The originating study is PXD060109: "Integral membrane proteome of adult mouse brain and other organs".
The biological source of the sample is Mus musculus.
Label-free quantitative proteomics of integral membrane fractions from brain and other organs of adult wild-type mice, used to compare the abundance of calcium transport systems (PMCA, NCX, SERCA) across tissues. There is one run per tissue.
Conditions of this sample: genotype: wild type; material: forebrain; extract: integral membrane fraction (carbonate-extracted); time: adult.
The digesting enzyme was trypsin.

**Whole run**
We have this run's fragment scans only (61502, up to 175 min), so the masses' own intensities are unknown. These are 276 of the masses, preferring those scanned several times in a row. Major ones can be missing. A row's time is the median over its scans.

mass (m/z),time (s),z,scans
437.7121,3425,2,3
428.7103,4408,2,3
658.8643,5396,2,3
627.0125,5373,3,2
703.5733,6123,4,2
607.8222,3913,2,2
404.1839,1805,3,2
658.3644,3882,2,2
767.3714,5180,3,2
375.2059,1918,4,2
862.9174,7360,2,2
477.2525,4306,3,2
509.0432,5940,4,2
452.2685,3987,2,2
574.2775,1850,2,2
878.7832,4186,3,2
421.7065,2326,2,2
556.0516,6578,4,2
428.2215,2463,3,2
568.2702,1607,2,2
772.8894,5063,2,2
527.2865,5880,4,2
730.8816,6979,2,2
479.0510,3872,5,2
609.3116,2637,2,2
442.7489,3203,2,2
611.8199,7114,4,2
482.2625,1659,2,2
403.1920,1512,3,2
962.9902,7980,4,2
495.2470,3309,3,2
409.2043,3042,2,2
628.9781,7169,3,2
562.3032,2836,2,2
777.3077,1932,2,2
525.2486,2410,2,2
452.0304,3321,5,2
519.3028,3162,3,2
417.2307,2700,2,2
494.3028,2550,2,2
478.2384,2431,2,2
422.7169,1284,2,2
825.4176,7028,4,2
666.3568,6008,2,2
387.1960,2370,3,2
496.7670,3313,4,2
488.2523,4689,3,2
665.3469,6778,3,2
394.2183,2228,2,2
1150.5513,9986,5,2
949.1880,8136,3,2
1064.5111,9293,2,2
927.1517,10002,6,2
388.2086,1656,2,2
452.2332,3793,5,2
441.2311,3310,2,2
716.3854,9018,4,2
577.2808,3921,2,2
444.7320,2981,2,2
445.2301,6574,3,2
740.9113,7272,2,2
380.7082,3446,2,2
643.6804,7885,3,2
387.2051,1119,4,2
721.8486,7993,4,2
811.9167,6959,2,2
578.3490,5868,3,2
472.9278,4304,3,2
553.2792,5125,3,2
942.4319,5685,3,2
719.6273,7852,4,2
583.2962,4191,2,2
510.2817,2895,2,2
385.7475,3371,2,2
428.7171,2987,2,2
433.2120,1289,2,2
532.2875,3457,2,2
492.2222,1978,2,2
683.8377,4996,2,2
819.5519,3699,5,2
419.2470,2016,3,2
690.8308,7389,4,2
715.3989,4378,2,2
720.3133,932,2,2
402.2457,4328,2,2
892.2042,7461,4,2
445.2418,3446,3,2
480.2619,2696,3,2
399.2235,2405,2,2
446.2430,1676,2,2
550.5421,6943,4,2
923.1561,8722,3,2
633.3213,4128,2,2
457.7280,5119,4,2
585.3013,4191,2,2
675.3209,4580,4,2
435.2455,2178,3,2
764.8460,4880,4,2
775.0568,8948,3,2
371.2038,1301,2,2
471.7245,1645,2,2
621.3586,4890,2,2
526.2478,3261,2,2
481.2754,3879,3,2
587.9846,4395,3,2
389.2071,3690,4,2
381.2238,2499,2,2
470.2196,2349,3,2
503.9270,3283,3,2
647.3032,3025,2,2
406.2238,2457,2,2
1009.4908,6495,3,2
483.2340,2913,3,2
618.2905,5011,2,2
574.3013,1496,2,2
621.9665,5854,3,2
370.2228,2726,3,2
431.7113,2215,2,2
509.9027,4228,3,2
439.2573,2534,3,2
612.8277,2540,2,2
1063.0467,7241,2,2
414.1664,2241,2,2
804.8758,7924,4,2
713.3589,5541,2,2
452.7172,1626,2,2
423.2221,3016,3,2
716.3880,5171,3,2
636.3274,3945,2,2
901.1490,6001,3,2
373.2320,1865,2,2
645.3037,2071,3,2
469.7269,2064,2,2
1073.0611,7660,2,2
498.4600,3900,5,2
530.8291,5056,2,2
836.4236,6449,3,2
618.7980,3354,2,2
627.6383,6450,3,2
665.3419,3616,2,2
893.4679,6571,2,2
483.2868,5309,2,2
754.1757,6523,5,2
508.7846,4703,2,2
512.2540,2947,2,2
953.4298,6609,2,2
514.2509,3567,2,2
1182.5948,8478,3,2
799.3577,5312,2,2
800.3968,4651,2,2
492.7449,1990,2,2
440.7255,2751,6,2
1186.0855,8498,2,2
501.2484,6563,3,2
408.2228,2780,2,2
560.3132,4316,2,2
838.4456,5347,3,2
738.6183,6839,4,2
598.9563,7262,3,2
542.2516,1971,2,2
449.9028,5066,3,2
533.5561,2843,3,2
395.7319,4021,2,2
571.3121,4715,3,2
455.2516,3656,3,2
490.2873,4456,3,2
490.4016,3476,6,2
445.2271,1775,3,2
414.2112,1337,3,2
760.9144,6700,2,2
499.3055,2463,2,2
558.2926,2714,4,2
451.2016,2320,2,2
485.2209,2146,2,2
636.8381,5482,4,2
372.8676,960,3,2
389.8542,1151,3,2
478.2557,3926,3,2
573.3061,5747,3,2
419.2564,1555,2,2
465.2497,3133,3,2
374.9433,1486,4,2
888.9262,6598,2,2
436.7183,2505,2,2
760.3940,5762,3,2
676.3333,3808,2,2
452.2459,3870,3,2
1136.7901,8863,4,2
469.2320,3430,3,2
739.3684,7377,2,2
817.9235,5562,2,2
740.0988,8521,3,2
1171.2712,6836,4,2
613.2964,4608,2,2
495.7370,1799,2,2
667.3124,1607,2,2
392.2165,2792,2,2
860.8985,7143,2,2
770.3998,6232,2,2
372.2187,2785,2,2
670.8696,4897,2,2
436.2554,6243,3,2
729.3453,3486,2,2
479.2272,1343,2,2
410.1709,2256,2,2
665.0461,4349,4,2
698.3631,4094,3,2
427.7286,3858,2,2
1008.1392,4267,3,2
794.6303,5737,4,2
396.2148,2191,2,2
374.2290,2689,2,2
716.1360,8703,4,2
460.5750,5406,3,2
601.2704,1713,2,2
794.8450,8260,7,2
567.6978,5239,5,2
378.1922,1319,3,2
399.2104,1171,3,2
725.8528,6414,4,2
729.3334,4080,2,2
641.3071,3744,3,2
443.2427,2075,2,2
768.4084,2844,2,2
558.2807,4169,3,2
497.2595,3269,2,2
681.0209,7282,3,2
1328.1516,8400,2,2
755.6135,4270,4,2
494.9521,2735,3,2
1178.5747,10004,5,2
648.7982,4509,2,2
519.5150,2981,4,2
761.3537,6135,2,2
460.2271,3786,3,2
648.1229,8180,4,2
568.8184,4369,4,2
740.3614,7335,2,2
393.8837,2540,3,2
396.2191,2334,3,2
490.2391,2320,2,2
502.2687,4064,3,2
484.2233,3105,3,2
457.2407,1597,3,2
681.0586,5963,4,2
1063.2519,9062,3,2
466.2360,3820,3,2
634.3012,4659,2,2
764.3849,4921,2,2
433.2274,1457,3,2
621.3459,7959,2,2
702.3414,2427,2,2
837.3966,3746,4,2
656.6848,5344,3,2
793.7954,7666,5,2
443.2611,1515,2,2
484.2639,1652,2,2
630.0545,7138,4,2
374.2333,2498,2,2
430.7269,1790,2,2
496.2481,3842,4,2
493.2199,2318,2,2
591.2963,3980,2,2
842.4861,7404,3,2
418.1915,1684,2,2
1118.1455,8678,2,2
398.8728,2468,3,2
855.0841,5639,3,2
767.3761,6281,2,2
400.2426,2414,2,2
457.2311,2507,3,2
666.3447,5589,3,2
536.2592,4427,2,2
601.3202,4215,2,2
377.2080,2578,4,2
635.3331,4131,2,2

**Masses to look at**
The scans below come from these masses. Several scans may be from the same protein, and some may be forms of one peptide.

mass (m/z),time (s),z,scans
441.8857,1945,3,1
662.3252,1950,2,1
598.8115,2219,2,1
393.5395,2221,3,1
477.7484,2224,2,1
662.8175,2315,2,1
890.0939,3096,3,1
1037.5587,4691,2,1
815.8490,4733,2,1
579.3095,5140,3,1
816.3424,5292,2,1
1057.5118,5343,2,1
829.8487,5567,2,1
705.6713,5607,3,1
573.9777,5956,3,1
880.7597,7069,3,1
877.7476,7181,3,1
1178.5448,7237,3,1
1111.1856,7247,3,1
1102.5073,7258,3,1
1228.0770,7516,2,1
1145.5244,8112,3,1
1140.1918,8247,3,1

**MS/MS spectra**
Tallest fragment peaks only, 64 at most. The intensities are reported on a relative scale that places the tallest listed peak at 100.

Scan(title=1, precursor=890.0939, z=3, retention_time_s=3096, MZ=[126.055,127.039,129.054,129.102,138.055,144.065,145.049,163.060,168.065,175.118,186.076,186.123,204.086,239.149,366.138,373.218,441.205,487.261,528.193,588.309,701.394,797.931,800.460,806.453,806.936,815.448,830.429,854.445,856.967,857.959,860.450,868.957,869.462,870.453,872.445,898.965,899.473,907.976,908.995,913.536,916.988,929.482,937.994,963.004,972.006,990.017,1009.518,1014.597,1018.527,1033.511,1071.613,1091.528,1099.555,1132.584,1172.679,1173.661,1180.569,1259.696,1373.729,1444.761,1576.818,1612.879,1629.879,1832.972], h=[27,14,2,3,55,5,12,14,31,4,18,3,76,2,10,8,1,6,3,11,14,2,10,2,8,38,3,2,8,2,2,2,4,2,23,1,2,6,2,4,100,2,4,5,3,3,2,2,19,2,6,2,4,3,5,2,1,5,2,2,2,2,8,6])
Assignment: GKAN(HexNAc2Hex3Fuc1)STGTLVITNPTR - probable
From: Contactin-1 (Cntn1, P12960)
Explained peaks: y1 175.118; y3 373.218; y4 487.261; y5 588.309; y6 701.394; y7 800.460; y8 913.536; y9 1014.597; y10 1071.613; y12 1259.696; y13 1373.729; y14 1444.761; b2 186.123; b9 830.429; b3-H2O 239.149; b5-NH3 441.205; HexNAc fragment oxonium 138.055; HexNAc fragment oxonium 144.065; HexNAc-2H2O oxonium 168.065; HexNAc-H2O oxonium 186.076; HexNAc oxonium 204.086; HexHexNAc oxonium 366.138; Hex2HexNAc oxonium 528.193; Y0 2+ 815.448; Y1 2+ 916.988; Y1+Fuc 2+ 990.017; Y2 2+ 1018.527; Y3 2+ 1099.555; Y4 2+ 1180.569; Y0 1629.879; Y1 1832.972

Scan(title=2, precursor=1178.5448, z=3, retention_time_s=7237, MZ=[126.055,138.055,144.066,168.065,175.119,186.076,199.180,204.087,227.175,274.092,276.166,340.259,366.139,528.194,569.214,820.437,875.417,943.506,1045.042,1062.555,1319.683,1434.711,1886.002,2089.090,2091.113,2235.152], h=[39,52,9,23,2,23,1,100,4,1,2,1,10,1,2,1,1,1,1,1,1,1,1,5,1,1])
Assignment: ILIWEDGSLEINN(HexNAc5Hex3Fuc1)ITR - probable
From: Contactin-1 (Cntn1, P12960)
Explained peaks: y1 175.119; y2 276.166; b2 227.175; b3 340.259; a2 199.180; HexNAc fragment oxonium 138.055; HexNAc fragment oxonium 144.066; HexNAc-2H2O oxonium 168.065; HexNAc-H2O oxonium 186.076; HexNAc oxonium 204.087; HexHexNAc oxonium 366.139; Hex2HexNAc oxonium 528.194; Y0 2+ 943.506; Y1 2+ 1045.042; Y0 1886.002; Y1 2089.090; Y1+Fuc 2235.152

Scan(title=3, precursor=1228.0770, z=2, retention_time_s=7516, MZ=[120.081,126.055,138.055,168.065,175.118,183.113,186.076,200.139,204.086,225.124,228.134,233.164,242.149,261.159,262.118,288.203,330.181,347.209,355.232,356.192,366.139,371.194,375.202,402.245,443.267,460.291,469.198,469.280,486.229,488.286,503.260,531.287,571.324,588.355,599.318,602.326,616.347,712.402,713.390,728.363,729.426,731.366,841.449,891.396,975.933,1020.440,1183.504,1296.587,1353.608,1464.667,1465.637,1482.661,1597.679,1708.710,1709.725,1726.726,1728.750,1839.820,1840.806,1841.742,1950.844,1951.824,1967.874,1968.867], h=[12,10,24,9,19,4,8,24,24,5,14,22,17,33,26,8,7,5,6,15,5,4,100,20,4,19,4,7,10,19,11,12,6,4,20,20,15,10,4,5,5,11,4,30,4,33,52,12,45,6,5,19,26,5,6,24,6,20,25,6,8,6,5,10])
Assignment: IFNIQLEDEGLYEC(cam)EAENIR - confident
From: Contactin-1 (Cntn1, P12960)
Explained peaks: y1 175.118; y2 288.203; y3 402.245; y4 531.287; y5 602.326; y6 731.366; y7 891.396; y8 1020.440; y9 1183.504; y10 1296.587; y11 1353.608; y12 1482.661; y13 1597.679; y14 1726.726; y15 1839.820; y16 1967.874; b2 261.159; b3 375.202; b4 488.286; b5 616.347; b6 729.426; y12-NH3 1465.637; y14-H2O 1708.710; y16-NH3 1950.844; b5-NH3 599.318; b6-NH3 712.402; b7-NH3 841.449; a2 233.164; a3 347.209; a4 460.291; internal-NI-CO 200.139; internal-NI 228.134; internal-IQ 242.149; internal-FN 262.118; internal-IQL 355.232; internal-NIQ 356.192; internal-QLE 371.194; internal-NIQL 469.280; internal-FNIQ 503.260; imm(F) 120.081; y14-H2O 13C 1709.725; y16 13C 1968.867

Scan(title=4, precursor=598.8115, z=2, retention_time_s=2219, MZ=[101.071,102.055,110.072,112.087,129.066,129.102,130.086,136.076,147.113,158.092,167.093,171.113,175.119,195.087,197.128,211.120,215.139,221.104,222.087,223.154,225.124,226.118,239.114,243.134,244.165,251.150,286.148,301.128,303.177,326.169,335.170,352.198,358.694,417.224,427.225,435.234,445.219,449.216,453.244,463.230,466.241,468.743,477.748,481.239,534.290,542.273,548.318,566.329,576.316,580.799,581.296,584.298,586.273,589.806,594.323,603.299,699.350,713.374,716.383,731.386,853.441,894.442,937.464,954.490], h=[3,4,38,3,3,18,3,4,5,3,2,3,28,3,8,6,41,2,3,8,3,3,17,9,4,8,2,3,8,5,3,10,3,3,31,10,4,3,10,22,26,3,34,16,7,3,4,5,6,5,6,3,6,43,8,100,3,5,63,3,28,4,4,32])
Assignment: EITHIHYQR - confident
From: Contactin-1 (Cntn1, P12960)
Explained peaks: y1 175.119; y2 303.177; y3 466.241; y4 603.299; y5 716.383; y5 2+ 358.694; y6 853.441; y6 2+ 427.225; y7 954.490; y7 2+ 477.748; y8 2+ 534.290; b2 243.134; b4 481.239; b5 594.323; b6 731.386; b7 894.442; y1-NH3 158.092; y2-NH3 286.148; y3-NH3 449.216; y4-NH3 586.273; y5-NH3 699.350; y7-NH3 937.464; y7-H2O 2+ 468.743; b2-H2O 225.124; b3-H2O 326.169; b4-H2O 463.230; b5-H2O 576.316; b6-H2O 713.374; a1 102.055; a2 215.139; a4 453.244; a5 566.329; p-H2O 2+ 589.806; internal-TH-CO 211.120; internal-TH-H2O 221.104; internal-HI-CO 223.154; internal-TH 239.114; internal-HI 251.150; internal-HY 301.128; internal-ITH 352.198; internal-IHYQ 542.273; imm(Q) 101.071; imm(H) 110.072; imm(R-NH3) 112.087; imm(Y) 136.076

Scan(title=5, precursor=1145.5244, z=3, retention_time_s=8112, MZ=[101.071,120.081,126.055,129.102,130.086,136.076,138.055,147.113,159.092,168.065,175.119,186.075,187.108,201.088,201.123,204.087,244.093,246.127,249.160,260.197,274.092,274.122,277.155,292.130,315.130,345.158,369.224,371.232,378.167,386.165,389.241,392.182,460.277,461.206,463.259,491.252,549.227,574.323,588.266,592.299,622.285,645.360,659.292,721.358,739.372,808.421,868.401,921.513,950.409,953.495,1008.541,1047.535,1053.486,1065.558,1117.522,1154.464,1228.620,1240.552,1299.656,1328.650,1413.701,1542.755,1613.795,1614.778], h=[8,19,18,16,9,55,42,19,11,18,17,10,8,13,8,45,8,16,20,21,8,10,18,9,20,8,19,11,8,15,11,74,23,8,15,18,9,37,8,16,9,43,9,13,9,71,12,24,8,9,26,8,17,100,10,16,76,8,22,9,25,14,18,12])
Assignment: LYDVTFENAGM(ox)YQC(cam)IAENAYGSIYANAELK - confident
From: Contactin-1 (Cntn1, P12960)
Explained peaks: y1 147.113; y2 260.197; y3 389.241; y4 460.277; y5 574.323; y6 645.360; y7 808.421; y8 921.513; y9 1008.541; y10 1065.558; y11 1228.620; y12 1299.656; y13 1413.701; y14 1542.755; y15 1613.795; b2 277.155; b3 392.182; b4 491.252; b5 592.299; b6 739.372; b7 868.401; b9 1053.486; y1-H2O 129.102; y1-NH3 130.086; y3-H2O 371.232; y10-H2O 1047.535; b6-H2O 721.358; a2 249.160; a4 463.259; internal-AE 201.088; internal-VT 201.123; internal-EN 244.093; internal-C(cam)I-CO 246.127; internal-C(cam)I 274.122; internal-YQ 292.130; internal-ENA 315.130; internal-C(cam)IA 345.158; internal-YDV 378.167; internal-AENA 386.165; imm(Q) 101.071; imm(F) 120.081; imm(Y) 136.076

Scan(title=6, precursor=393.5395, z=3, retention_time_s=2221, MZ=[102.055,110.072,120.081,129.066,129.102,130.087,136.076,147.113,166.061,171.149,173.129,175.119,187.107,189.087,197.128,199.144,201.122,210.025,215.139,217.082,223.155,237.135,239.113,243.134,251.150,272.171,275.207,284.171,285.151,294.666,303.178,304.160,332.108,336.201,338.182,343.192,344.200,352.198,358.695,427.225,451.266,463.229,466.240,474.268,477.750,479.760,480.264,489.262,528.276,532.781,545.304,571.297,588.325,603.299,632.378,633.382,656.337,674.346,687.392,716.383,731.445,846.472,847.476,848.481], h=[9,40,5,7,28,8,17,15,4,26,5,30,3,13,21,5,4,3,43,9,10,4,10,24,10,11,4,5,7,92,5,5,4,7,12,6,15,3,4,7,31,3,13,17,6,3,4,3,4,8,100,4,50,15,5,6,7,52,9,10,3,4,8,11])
Assignment: E(-h2o)ITHIHYQR - possible; else EIT(-h2o)HIHYQR - possible
From: Contactin-1 (Cntn1, P12960)
Explained peaks for the leading candidate: y1 175.119; y2 303.178; y3 466.240; y4 603.299; y5 716.383; y5 2+ 358.695; y6 2+ 427.225; y6 3+ 285.151; y7 2+ 477.750; b4 463.229; a2 197.128; imm(H) 110.072; imm(Y) 136.076

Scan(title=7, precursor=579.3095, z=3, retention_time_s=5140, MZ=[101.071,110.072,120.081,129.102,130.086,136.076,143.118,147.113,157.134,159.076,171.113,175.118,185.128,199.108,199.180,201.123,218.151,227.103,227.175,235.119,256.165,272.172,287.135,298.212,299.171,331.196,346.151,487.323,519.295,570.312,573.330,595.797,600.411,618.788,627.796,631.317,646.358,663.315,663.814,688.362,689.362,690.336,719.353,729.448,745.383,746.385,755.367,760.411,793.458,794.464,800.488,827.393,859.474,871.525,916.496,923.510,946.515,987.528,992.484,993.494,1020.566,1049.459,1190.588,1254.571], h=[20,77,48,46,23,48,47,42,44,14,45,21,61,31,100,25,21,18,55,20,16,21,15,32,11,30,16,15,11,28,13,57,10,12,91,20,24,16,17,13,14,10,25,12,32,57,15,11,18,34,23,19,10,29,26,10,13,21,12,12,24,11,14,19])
Assignment: ILALAPTFEM(ox)NPM(ox)KK - probable
From: Contactin-1 (Cntn1, P12960)
Explained peaks: y1 147.113; y4 519.295; y10 2+ 627.796; y11 2+ 663.315; b2 227.175; b3 298.212; y1-H2O 129.102; y1-NH3 130.086; y8-CH4SO 992.484; y10-CH4SO 1190.588; y10-CH4SO 2+ 595.797; y10-H2O 2+ 618.788; y11-CH4SO 2+ 631.317; a2 199.180; internal-ALA 256.165; imm(F) 120.081; y11 2+ 13C 663.814; y8-CH4SO 13C 993.494

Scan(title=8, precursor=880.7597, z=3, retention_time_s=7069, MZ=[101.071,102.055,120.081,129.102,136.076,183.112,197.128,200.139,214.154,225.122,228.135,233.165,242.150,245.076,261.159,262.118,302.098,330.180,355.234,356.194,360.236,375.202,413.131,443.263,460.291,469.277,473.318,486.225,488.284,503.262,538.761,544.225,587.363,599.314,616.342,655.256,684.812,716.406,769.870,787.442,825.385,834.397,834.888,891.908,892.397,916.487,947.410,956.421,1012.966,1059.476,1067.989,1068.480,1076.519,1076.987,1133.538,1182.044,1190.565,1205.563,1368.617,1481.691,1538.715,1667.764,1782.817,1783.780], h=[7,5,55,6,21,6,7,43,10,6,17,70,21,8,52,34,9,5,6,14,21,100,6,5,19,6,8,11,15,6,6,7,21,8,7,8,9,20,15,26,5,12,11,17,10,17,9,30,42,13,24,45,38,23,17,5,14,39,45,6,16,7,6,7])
Against scan 3, this peptide measures about 185.12 Da heavier. The peaks in common include scan 3's b2, b3, b4 and b5. Moved by the same mass: scan 3's y1 to 360.236 (y3 here), y2 to 473.318 (y4 here), y3 to 587.363 (y5 here), y4 to 716.406 (y6 here), y5 to 787.442 (y7 here).
Assignment: IFNIQLEDEGLYEC(cam)EAENIRGK - confident
From: Contactin-1 (Cntn1, P12960)
Explained peaks: y3 360.236; y4 473.318; y5 587.363; y6 716.406; y7 787.442; y8 916.487; y9 1076.519; y9 2+ 538.761; y10 1205.563; y11 1368.617; y11 2+ 684.812; y12 1481.691; y13 1538.715; y13 2+ 769.870; y14 1667.764; y14 2+ 834.397; y15 1782.817; y15 2+ 891.908; y16 2+ 956.421; y17 2+ 1012.966; y18 2+ 1076.987; y19 2+ 1133.538; y20 2+ 1190.565; b2 261.159; b3 375.202; b4 488.284; b5 616.342; y1-H2O 129.102; y9-NH3 1059.476; y14-H2O 2+ 825.385; y16-H2O 2+ 947.410; y18-H2O 2+ 1067.989; y18-NH3 2+ 1068.480; y20-NH3 2+ 1182.044; b5-NH3 599.314; a2 233.165; a4 460.291; internal-NI-CO 200.139; internal-IQ-CO 214.154; internal-NI 228.135; internal-IQ 242.150; internal-ED 245.076; internal-FN 262.118; internal-DEG 302.098; internal-IQL 355.234; internal-NIQ 356.194; internal-NIQL 469.277; internal-FNIQ 503.262; imm(Q) 101.071; imm(E) 102.055; imm(F) 120.081; imm(Y) 136.076

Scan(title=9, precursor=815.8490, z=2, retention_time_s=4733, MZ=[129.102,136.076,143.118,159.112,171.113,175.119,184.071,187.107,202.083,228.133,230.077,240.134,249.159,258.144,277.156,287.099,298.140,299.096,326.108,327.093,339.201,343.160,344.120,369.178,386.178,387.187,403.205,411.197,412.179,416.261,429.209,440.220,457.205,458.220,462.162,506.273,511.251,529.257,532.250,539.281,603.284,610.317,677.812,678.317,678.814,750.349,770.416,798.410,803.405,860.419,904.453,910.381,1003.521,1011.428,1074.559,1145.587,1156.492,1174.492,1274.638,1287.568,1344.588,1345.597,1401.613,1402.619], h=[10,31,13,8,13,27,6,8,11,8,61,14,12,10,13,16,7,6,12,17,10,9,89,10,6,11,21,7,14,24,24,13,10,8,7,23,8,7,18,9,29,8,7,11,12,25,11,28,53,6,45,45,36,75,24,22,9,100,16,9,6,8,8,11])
Assignment: NDGGIYTC(cam)FAENNR - confident
From: Contactin-1 (Cntn1, P12960)
Explained peaks: y1 175.119; y3 403.205; y4 532.250; y5 603.284; y6 750.349; y7 910.381; y8 1011.428; y9 1174.492; y10 1287.568; y11 1344.588; y12 1401.613; b2 230.077; b3 287.099; b4 344.120; b5 457.205; y3-NH3 386.178; y9-H2O 1156.492; b4-H2O 326.108; b4-NH3 327.093; a2 202.083; a5 429.209; internal-GI-CO 143.118; internal-GI 171.113; internal-GGI 228.133; internal-IY-CO 249.159; internal-IY 277.156; internal-DGGI 343.160; imm(Y) 136.076; y11 13C 1345.597; y12 13C 1402.619

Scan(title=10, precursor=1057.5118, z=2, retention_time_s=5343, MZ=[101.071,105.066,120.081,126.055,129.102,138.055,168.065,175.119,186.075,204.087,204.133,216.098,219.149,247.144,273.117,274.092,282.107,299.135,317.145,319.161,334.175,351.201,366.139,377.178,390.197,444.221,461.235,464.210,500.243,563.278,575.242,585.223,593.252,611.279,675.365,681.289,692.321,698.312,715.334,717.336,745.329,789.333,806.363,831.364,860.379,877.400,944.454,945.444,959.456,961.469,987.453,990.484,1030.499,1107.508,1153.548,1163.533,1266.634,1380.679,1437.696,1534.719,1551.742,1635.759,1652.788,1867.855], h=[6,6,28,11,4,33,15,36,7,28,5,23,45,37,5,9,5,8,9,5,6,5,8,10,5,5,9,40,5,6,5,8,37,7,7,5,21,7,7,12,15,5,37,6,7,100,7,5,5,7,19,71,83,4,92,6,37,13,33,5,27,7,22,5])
Assignment: FVSQTNGNLYIANVESSDR - confident
From: Contactin-1 (Cntn1, P12960)
Explained peaks: y1 175.119; y3 377.178; y4 464.210; y5 593.252; y6 692.321; y7 806.363; y8 877.400; y9 990.484; y10 1153.548; y11 1266.634; y12 1380.679; y13 1437.696; y14 1551.742; y15 1652.788; b2 247.144; b3 334.175; b5 563.278; b9 961.469; y2-NH3 273.117; y5-H2O 575.242; y7-NH3 789.333; y8-NH3 860.379; y14-NH3 1534.719; y15-NH3 1635.759; b4-H2O 444.221; b8-NH3 831.364; b9-NH3 944.454; b10-NH3 1107.508; a2 219.149; internal-SQ 216.098; internal-SQT-H2O 299.135; internal-SQT 317.145; imm(Q) 101.071; imm(F) 120.081

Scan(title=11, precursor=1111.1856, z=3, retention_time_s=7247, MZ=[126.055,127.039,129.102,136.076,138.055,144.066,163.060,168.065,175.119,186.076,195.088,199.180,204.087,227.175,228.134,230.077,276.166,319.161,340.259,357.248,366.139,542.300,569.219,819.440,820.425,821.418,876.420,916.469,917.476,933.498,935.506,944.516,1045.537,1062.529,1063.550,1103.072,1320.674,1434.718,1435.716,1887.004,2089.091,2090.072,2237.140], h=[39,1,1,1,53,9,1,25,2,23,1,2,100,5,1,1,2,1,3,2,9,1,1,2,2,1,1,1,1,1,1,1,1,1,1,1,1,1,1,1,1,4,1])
Assignment: unassigned

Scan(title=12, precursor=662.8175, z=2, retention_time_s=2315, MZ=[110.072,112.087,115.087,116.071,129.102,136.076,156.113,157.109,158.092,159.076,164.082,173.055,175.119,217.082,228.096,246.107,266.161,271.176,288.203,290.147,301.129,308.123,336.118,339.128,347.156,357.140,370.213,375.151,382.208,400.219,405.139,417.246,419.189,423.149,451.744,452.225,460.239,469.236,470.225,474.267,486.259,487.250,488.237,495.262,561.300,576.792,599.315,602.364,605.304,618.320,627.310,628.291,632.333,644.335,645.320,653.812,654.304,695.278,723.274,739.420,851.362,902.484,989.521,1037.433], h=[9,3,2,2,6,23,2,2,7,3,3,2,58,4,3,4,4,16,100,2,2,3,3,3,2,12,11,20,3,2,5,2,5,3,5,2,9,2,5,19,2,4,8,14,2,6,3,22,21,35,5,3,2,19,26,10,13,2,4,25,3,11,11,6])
Assignment: N(deam)GYSYHKGELR - confident
From: Contactin-1 (Cntn1, P12960)
Explained peaks: y1 175.119; y2 288.203; y3 417.246; y4 474.267; y5 602.364; y6 739.420; y6 2+ 370.213; y7 902.484; y7 2+ 451.744; y8 989.521; y8 2+ 495.262; y9 2+ 576.792; y10 2+ 605.304; b2 173.055; b3 336.118; b4 423.149; b6 723.274; b7 851.362; b9 1037.433; y1-H2O 157.109; y1-NH3 158.092; y2-NH3 271.176; y3-NH3 400.219; y8-H2O 2+ 486.259; b4-H2O 405.139; a3 308.123; a6 695.278; p-H2O 2+ 653.812; p-NH3 2+ 654.304; internal-HK 266.161; internal-YH 301.129; internal-HKGE 452.225; imm(H) 110.072; imm(R-NH3) 112.087; imm(Y) 136.076

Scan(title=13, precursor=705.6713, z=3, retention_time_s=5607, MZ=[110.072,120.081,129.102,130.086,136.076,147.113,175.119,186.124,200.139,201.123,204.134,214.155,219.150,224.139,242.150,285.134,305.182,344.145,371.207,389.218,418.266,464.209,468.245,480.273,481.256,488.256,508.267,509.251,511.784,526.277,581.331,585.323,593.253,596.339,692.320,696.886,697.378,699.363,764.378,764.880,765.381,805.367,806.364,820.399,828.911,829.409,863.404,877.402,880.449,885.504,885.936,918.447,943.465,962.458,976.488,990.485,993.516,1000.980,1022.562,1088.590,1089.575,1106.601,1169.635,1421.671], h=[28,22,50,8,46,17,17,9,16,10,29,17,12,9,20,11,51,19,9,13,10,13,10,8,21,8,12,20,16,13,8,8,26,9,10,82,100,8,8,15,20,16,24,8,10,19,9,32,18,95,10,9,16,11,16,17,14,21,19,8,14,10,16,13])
Compared with scan 10, this peptide measures about 0.98 Da heavier. Recurring here: scan 10's y1, y4, y5, y6, y7, y8 and y9. Moved by the same mass: scan 10's b9 to 962.458.
Assignment: FVSQTN(deam)GNLYIANVESSDR - likely; else FVSQTNGN(deam)LYIANVESSDR - unlikely
From: Contactin-1 (Cntn1, P12960)
Explained peaks for the leading candidate: y1 175.119; y4 464.209; y5 593.253; y6 692.320; y7 806.364; y8 877.402; y9 990.485; b9 962.458; a2 219.150; imm(F) 120.081; imm(Y) 136.076

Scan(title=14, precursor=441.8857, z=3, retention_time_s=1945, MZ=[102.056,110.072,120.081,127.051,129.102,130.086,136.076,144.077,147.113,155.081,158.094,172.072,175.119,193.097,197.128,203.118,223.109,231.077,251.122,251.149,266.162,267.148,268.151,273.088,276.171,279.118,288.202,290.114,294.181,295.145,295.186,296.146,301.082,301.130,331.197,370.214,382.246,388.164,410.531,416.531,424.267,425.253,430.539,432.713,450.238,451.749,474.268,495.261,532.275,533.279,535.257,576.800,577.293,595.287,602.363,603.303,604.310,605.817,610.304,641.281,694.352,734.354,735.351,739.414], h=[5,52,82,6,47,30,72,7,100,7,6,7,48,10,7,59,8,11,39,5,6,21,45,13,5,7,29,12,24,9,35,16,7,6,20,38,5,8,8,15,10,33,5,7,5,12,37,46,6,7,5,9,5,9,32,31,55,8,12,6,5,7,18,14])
Relative to scan 12, this peptide measures about 0.99 Da lighter. Shared peaks include scan 12's y2, y4, y5, y6, y6 2+, y7 2+, y8 2+ and y9 2+. Shifted by that mass: that scan's b2 to 172.072.
Assignment: NGYSYHKGELR - confident
From: Contactin-1 (Cntn1, P12960)
Explained peaks: y1 175.119; y2 288.202; y4 474.268; y5 602.363; y6 739.414; y6 2+ 370.214; y7 2+ 451.749; y8 2+ 495.261; y9 2+ 576.800; b2 172.072; y1-NH3 158.094; a2 144.077; internal-SYH 388.164; imm(E) 102.056; imm(H) 110.072; imm(Y) 136.076

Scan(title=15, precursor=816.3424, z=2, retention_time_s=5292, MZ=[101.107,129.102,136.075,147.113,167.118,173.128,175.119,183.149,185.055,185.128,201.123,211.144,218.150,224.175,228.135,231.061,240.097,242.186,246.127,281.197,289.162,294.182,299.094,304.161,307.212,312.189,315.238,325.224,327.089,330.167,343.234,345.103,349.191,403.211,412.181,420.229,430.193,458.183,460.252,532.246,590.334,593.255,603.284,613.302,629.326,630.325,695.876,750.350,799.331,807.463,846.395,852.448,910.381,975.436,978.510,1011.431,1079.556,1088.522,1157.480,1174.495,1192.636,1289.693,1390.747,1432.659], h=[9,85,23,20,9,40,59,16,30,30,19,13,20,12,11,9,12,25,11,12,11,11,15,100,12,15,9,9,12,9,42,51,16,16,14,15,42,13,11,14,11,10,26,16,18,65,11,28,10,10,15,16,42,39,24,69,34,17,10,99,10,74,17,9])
Compared with scan 9, the neutral mass is about 0.99 Da heavier. Shared peaks include scan 9's y1, y4, y5, y6, y7, y8 and y9. Shifted by that mass: scan 9's b2 to 231.061, b4 to 345.103, b5 to 458.183.
Assignment: N(deam)DGGIYTC(cam)FAENNR - confident
From: Contactin-1 (Cntn1, P12960)
Explained peaks: y1 175.119; y2 289.162; y4 532.246; y5 603.284; y6 750.350; y7 910.381; y8 1011.431; y9 1174.495; b2 231.061; b4 345.103; b5 458.183; b4-H2O 327.089; a5 430.193; internal-GGI 228.135; imm(Y) 136.075

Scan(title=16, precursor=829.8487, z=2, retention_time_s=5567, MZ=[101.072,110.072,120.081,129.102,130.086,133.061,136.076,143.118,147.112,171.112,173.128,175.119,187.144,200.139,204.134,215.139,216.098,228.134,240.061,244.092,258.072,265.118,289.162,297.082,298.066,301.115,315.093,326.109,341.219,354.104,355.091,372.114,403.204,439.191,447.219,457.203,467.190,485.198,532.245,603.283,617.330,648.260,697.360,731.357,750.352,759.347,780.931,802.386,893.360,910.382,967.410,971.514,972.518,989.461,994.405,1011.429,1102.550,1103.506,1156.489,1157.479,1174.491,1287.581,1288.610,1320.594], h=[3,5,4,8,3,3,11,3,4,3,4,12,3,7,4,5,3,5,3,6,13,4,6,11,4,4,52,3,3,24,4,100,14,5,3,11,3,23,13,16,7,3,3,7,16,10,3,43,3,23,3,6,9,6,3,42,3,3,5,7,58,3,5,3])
Compared with scan 9, this peptide measures about 28.00 Da heavier. Shared peaks include that scan's y3, y4, y5, y6, y7, y8, y9 and y10. Shifted by that mass: scan 9's b2 to 258.072, b3 to 315.093, b4 to 372.114, b5 to 485.198.
Assignment: (fo)-NDGGIYTC(cam)FAENNR - probable
From: Contactin-1 (Cntn1, P12960)
Explained peaks: y1 175.119; y2 289.162; y3 403.204; y4 532.245; y5 603.283; y6 750.352; y7 910.382; y8 1011.429; y9 1174.491; y10 1287.581; b2 258.072; b3 315.093; b4 372.114; b5 485.198; b6 648.260; y7-NH3 893.360; y8-NH3 994.405; y9-H2O 1156.489; b2-H2O 240.061; b3-H2O 297.082; b3-NH3 298.066; b4-H2O 354.104; b4-NH3 355.091; b5-H2O 467.190; a5 457.203; internal-GI-CO 143.118; internal-GI 171.112; internal-EN-CO 216.098; internal-GGI 228.134; internal-EN 244.092; internal-YT 265.118; imm(F) 120.081; imm(Y) 136.076

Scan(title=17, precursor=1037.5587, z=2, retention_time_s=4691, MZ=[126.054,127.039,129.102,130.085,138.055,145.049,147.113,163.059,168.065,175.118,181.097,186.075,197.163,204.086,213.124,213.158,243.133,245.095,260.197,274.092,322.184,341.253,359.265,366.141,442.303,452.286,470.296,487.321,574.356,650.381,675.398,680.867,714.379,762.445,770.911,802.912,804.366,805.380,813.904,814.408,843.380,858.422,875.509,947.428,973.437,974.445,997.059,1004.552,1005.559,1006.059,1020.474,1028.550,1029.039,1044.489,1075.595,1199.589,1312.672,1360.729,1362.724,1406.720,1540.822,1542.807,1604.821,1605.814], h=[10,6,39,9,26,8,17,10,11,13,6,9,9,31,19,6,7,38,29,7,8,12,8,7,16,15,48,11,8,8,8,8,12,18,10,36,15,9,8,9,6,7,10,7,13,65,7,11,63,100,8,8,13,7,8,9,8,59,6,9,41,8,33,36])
Assignment: KVLEPM(ox)PSTAEISTSGAVLK - confident
From: Contactin-1 (Cntn1, P12960)
Explained peaks: y1 147.113; y2 260.197; y3 359.265; y5 487.321; y6 574.356; y7 675.398; y8 762.445; y9 875.509; y10 1004.552; y11 1075.595; y14 1360.729; y14 2+ 680.867; y16 1604.821; y16 2+ 802.912; b3 341.253; b4 470.296; b6 714.379; b11 1199.589; b12 1312.672; b17 2+ 858.422; y1-H2O 129.102; y1-NH3 130.085; y16-CH4SO 1540.822; y16-CH4SO 2+ 770.911; b4-H2O 452.286; b6-CH4SO 650.381; b16-H2O 2+ 813.904; b16-NH3 2+ 814.408; a4 442.303; p-CH4SO 2+ 1005.559; p-H2O 2+ 1028.550; p-NH3 2+ 1029.039; p-CH4SO 2+ 13C 1006.059; y16 13C 1605.814

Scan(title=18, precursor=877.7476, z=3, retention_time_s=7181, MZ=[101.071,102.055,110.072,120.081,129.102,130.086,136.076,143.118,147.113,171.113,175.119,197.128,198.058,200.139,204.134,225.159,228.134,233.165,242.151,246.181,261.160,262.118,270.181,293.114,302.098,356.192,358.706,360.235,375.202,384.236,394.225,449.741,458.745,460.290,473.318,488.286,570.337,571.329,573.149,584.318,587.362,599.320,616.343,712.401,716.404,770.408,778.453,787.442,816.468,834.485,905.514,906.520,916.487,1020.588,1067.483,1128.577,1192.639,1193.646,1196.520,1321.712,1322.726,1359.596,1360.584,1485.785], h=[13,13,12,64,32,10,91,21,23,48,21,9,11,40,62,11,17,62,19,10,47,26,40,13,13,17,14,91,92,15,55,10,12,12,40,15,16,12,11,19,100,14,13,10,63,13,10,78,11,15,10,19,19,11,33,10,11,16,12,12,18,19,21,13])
Against scan 8, this peptide measures about 9.04 Da lighter. Shared peaks include that scan's b4, b5, y3, y4, y5, y6, y7 and y8. Shifted by that mass: that scan's y9 to 1067.483, y10 to 1196.520.
Assignment: IFNIQLEDEGLYEC(triox)EAENIRGK - probable
From: Contactin-1 (Cntn1, P12960)
Explained peaks: y1 147.113; y2 204.134; y3 360.235; y4 473.318; y5 587.362; y6 716.404; y6 2+ 358.706; y7 787.442; y7 2+ 394.225; y8 916.487; y8 2+ 458.745; y9 1067.483; y10 1196.520; b2 261.160; b3 375.202; b4 488.286; b5 616.343; y1-H2O 129.102; y1-NH3 130.086; y5-NH3 570.337; y7-NH3 770.408; y8-H2O 2+ 449.741; b5-NH3 599.320; b6-NH3 712.401; a2 233.165; a4 460.290; internal-GL-CO 143.118; internal-GL 171.113; internal-NI-CO 200.139; internal-NI 228.134; internal-IQ 242.151; internal-FN 262.118; internal-YE 293.114; internal-DEG 302.098; internal-NIQ 356.192; internal-NIR 384.236; internal-YEC(triox)E 573.149; imm(Q) 101.071; imm(E) 102.055; imm(F) 120.081; imm(Y) 136.076

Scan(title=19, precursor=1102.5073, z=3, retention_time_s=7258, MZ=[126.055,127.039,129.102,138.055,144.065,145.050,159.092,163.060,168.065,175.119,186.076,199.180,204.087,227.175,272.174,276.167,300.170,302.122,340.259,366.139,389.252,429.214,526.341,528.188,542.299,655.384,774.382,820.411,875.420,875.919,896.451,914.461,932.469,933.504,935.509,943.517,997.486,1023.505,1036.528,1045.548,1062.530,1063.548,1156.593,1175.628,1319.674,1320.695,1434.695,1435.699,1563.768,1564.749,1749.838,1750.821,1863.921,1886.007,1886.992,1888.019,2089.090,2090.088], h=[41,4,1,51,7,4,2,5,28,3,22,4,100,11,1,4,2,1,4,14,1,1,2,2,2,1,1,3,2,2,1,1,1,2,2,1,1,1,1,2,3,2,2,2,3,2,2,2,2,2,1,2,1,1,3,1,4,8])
Assignment: ILIWEDGSLEINN(HexNAc3Hex5)ITR - probable
From: Contactin-1 (Cntn1, P12960)
Explained peaks: y1 175.119; y2 276.167; y3 389.252; b2 227.175; b3 340.259; b4 526.341; b5 655.384; b8 914.461; b10 1156.593; y5-H2O 2+ 300.170; b8-H2O 896.451; a2 199.180; HexNAc fragment oxonium 138.055; HexNAc fragment oxonium 144.065; HexNAc-2H2O oxonium 168.065; HexNAc-H2O oxonium 186.076; HexNAc oxonium 204.087; HexHexNAc oxonium 366.139; Hex2HexNAc oxonium 528.188; Y0 2+ 943.517; Y0 1886.007; Y1 2089.090; internal-IWE 429.214; internal-LIWE 542.299; imm(W) 159.092; Y1 13C 2090.088

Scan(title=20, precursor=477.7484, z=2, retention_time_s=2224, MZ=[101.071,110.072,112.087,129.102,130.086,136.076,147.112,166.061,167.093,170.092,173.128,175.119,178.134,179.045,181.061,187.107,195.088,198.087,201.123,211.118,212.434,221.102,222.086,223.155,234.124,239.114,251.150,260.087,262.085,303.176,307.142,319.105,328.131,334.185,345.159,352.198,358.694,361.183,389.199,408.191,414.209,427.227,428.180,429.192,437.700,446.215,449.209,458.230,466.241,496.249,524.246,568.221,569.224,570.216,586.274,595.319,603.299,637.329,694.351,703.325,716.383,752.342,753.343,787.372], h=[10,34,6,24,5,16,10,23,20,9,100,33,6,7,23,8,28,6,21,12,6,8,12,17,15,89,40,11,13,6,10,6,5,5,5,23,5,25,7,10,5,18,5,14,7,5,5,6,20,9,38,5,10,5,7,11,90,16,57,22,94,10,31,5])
Compared with scan 4, this peptide measures about 242.13 Da lighter. Recurring here: scan 4's y1, y2, y3, y4, y5, y5 2+ and y6 2+. Moved by the same mass: scan 4's b4 to 239.114 (b2 here), b5 to 352.198 (b3 here).
Assignment: THIHYQR - confident
From: Contactin-1 (Cntn1, P12960)
Explained peaks: y1 175.119; y2 303.176; y3 466.241; y4 603.299; y5 716.383; y5 2+ 358.694; y6 2+ 427.227; b2 239.114; b3 352.198; y3-NH3 449.209; y4-NH3 586.274; b2-H2O 221.102; b3-H2O 334.185; a2 211.118; imm(Q) 101.071; imm(H) 110.072; imm(R-NH3) 112.087; imm(Y) 136.076

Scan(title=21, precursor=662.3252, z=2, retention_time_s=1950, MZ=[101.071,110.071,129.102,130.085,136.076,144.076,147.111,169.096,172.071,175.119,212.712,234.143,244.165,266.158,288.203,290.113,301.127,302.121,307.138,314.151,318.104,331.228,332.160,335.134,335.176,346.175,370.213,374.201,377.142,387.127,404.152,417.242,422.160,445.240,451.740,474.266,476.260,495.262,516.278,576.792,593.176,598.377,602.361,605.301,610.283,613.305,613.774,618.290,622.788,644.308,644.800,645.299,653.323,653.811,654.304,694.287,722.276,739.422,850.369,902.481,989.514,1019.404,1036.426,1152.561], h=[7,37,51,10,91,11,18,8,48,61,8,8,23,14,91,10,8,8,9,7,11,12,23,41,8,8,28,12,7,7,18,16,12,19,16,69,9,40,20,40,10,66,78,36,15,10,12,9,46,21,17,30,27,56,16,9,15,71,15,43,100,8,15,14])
Same neutral mass as scan 14, at another charge and at about the same time. Recurring here: scan 14's y2, y4, y5, y6, y6 2+, y7 2+, y8 2+ and y9 2+.
Assignment: NGYSYHKGELR - confident
From: Contactin-1 (Cntn1, P12960)
Explained peaks: y1 175.119; y2 288.203; y3 417.242; y4 474.266; y5 602.361; y6 739.422; y6 2+ 370.213; y7 902.481; y7 2+ 451.740; y8 989.514; y8 2+ 495.262; y9 2+ 576.792; y10 2+ 605.301; b2 172.071; b3 335.134; b3-NH3 318.104; b4-H2O 404.152; a2 144.076; a3 307.138; p-H2O 2+ 653.323; p-NH3 2+ 653.811; internal-HK 266.158; internal-YH 301.127; imm(H) 110.071; imm(Y) 136.076

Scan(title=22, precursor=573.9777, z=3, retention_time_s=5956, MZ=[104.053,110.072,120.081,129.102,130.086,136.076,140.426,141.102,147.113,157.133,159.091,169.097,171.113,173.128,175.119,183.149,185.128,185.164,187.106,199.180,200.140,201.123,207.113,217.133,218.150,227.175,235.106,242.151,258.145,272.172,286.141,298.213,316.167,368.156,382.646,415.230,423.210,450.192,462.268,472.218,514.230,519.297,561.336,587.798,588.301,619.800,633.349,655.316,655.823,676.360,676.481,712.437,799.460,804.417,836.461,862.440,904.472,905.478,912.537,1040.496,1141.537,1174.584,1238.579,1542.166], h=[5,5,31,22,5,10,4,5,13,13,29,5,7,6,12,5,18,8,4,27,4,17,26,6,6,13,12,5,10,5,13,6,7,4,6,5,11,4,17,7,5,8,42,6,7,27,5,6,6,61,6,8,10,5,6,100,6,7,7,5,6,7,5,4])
Against scan 7, this peptide measures about 16.00 Da lighter. The peaks in common include scan 7's b2, b3, y1 and y4. Moved by the same mass, divided by the ion's charge: scan 7's y10 2+ to 619.800, y11 2+ to 655.316.
Assignment: ILALAPTFEMNPM(ox)KK - confident
From: Contactin-1 (Cntn1, P12960)
Explained peaks: y1 147.113; y4 519.297; y8 1040.496; y9 1141.537; y10 1238.579; y10 2+ 619.800; y11 2+ 655.316; b2 227.175; b3 298.213; y1-H2O 129.102; y1-NH3 130.086; y10-CH4SO 2+ 587.798; a2 199.180; imm(M) 104.053; imm(F) 120.081; y10-CH4SO 2+ 13C 588.301; y11 2+ 13C 655.823

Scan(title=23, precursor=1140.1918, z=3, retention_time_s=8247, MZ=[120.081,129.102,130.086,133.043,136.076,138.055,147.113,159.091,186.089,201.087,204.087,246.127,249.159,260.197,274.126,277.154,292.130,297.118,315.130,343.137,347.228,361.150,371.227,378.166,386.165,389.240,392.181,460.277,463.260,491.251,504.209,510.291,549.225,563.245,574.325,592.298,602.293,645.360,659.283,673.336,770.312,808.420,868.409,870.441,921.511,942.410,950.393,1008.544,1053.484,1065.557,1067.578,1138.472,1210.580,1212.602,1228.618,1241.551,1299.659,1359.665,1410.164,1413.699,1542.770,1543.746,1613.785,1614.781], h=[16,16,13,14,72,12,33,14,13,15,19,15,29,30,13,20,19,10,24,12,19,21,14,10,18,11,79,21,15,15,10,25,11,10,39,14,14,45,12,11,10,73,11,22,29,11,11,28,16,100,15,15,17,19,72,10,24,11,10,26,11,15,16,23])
Compared with scan 5, the neutral mass is about 16.00 Da lighter. The peaks in common include that scan's y7, y8, y9, y10, y11, y12, y13 and y15.
Assignment: LYDVTFENAGMYQC(cam)IAENAYGSIYANAELK - confident
From: Contactin-1 (Cntn1, P12960)
Explained peaks: y1 147.113; y2 260.197; y3 389.240; y4 460.277; y5 574.325; y6 645.360; y7 808.420; y8 921.511; y9 1008.544; y10 1065.557; y11 1228.618; y12 1299.659; y13 1413.699; y15 1613.785; b2 277.154; b3 392.181; b4 491.251; b5 592.298; b7 868.409; b9 1053.484; b11 1241.551; y1-H2O 129.102; y1-NH3 130.086; y3-H2O 371.227; a2 249.159; internal-NA 186.089; internal-AE 201.087; internal-YQ 292.130; internal-ENA-H2O 297.118; internal-ENA 315.130; internal-YDV 378.166; internal-AENA 386.165; imm(F) 120.081; imm(C(cam)) 133.043; imm(Y) 136.076; y15 13C 1614.781

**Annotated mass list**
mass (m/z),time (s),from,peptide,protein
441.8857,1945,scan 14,NGYSYHKGELR,Cntn1
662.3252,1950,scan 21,NGYSYHKGELR,Cntn1
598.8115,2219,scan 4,EITHIHYQR,Cntn1
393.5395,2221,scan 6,E(-h2o)ITHIHYQR (site uncertain),Cntn1
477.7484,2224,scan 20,THIHYQR,Cntn1
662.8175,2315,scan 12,N(deam)GYSYHKGELR,Cntn1
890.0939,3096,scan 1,GKAN(HexNAc2Hex3Fuc1)STGTLVITNPTR,Cntn1
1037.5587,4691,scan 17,KVLEPM(ox)PSTAEISTSGAVLK,Cntn1
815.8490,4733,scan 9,NDGGIYTC(cam)FAENNR,Cntn1
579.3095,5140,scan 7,ILALAPTFEM(ox)NPM(ox)KK,Cntn1
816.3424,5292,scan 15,N(deam)DGGIYTC(cam)FAENNR,Cntn1
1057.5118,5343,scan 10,FVSQTNGNLYIANVESSDR,Cntn1
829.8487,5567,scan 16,(fo)-NDGGIYTC(cam)FAENNR,Cntn1
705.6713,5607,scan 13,FVSQTN(deam)GNLYIANVESSDR (site uncertain),Cntn1
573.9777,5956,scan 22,ILALAPTFEMNPM(ox)KK,Cntn1
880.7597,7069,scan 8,IFNIQLEDEGLYEC(cam)EAENIRGK,Cntn1
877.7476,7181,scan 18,IFNIQLEDEGLYEC(triox)EAENIRGK,Cntn1
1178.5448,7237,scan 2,ILIWEDGSLEINN(HexNAc5Hex3Fuc1)ITR,Cntn1
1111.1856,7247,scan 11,unassigned,-
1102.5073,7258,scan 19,ILIWEDGSLEINN(HexNAc3Hex5)ITR,Cntn1
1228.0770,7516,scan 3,IFNIQLEDEGLYEC(cam)EAENIR,Cntn1
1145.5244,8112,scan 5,LYDVTFENAGM(ox)YQC(cam)IAENAYGSIYANAELK,Cntn1
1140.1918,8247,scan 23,LYDVTFENAGMYQC(cam)IAENAYGSIYANAELK,Cntn1

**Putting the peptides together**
- Scans 1, 2, 3, 4, 5, 6, 7, 8, 9, 10, 12, 13, 14, 15, 16, 17, 18, 19, 20, 21, 22 and 23: 12 peptides of Contactin-1 (Cntn1, P12960). These scans cover residues 188-206, 277-318, 367-422, 461-506 and 552-560 of its 1020 residues.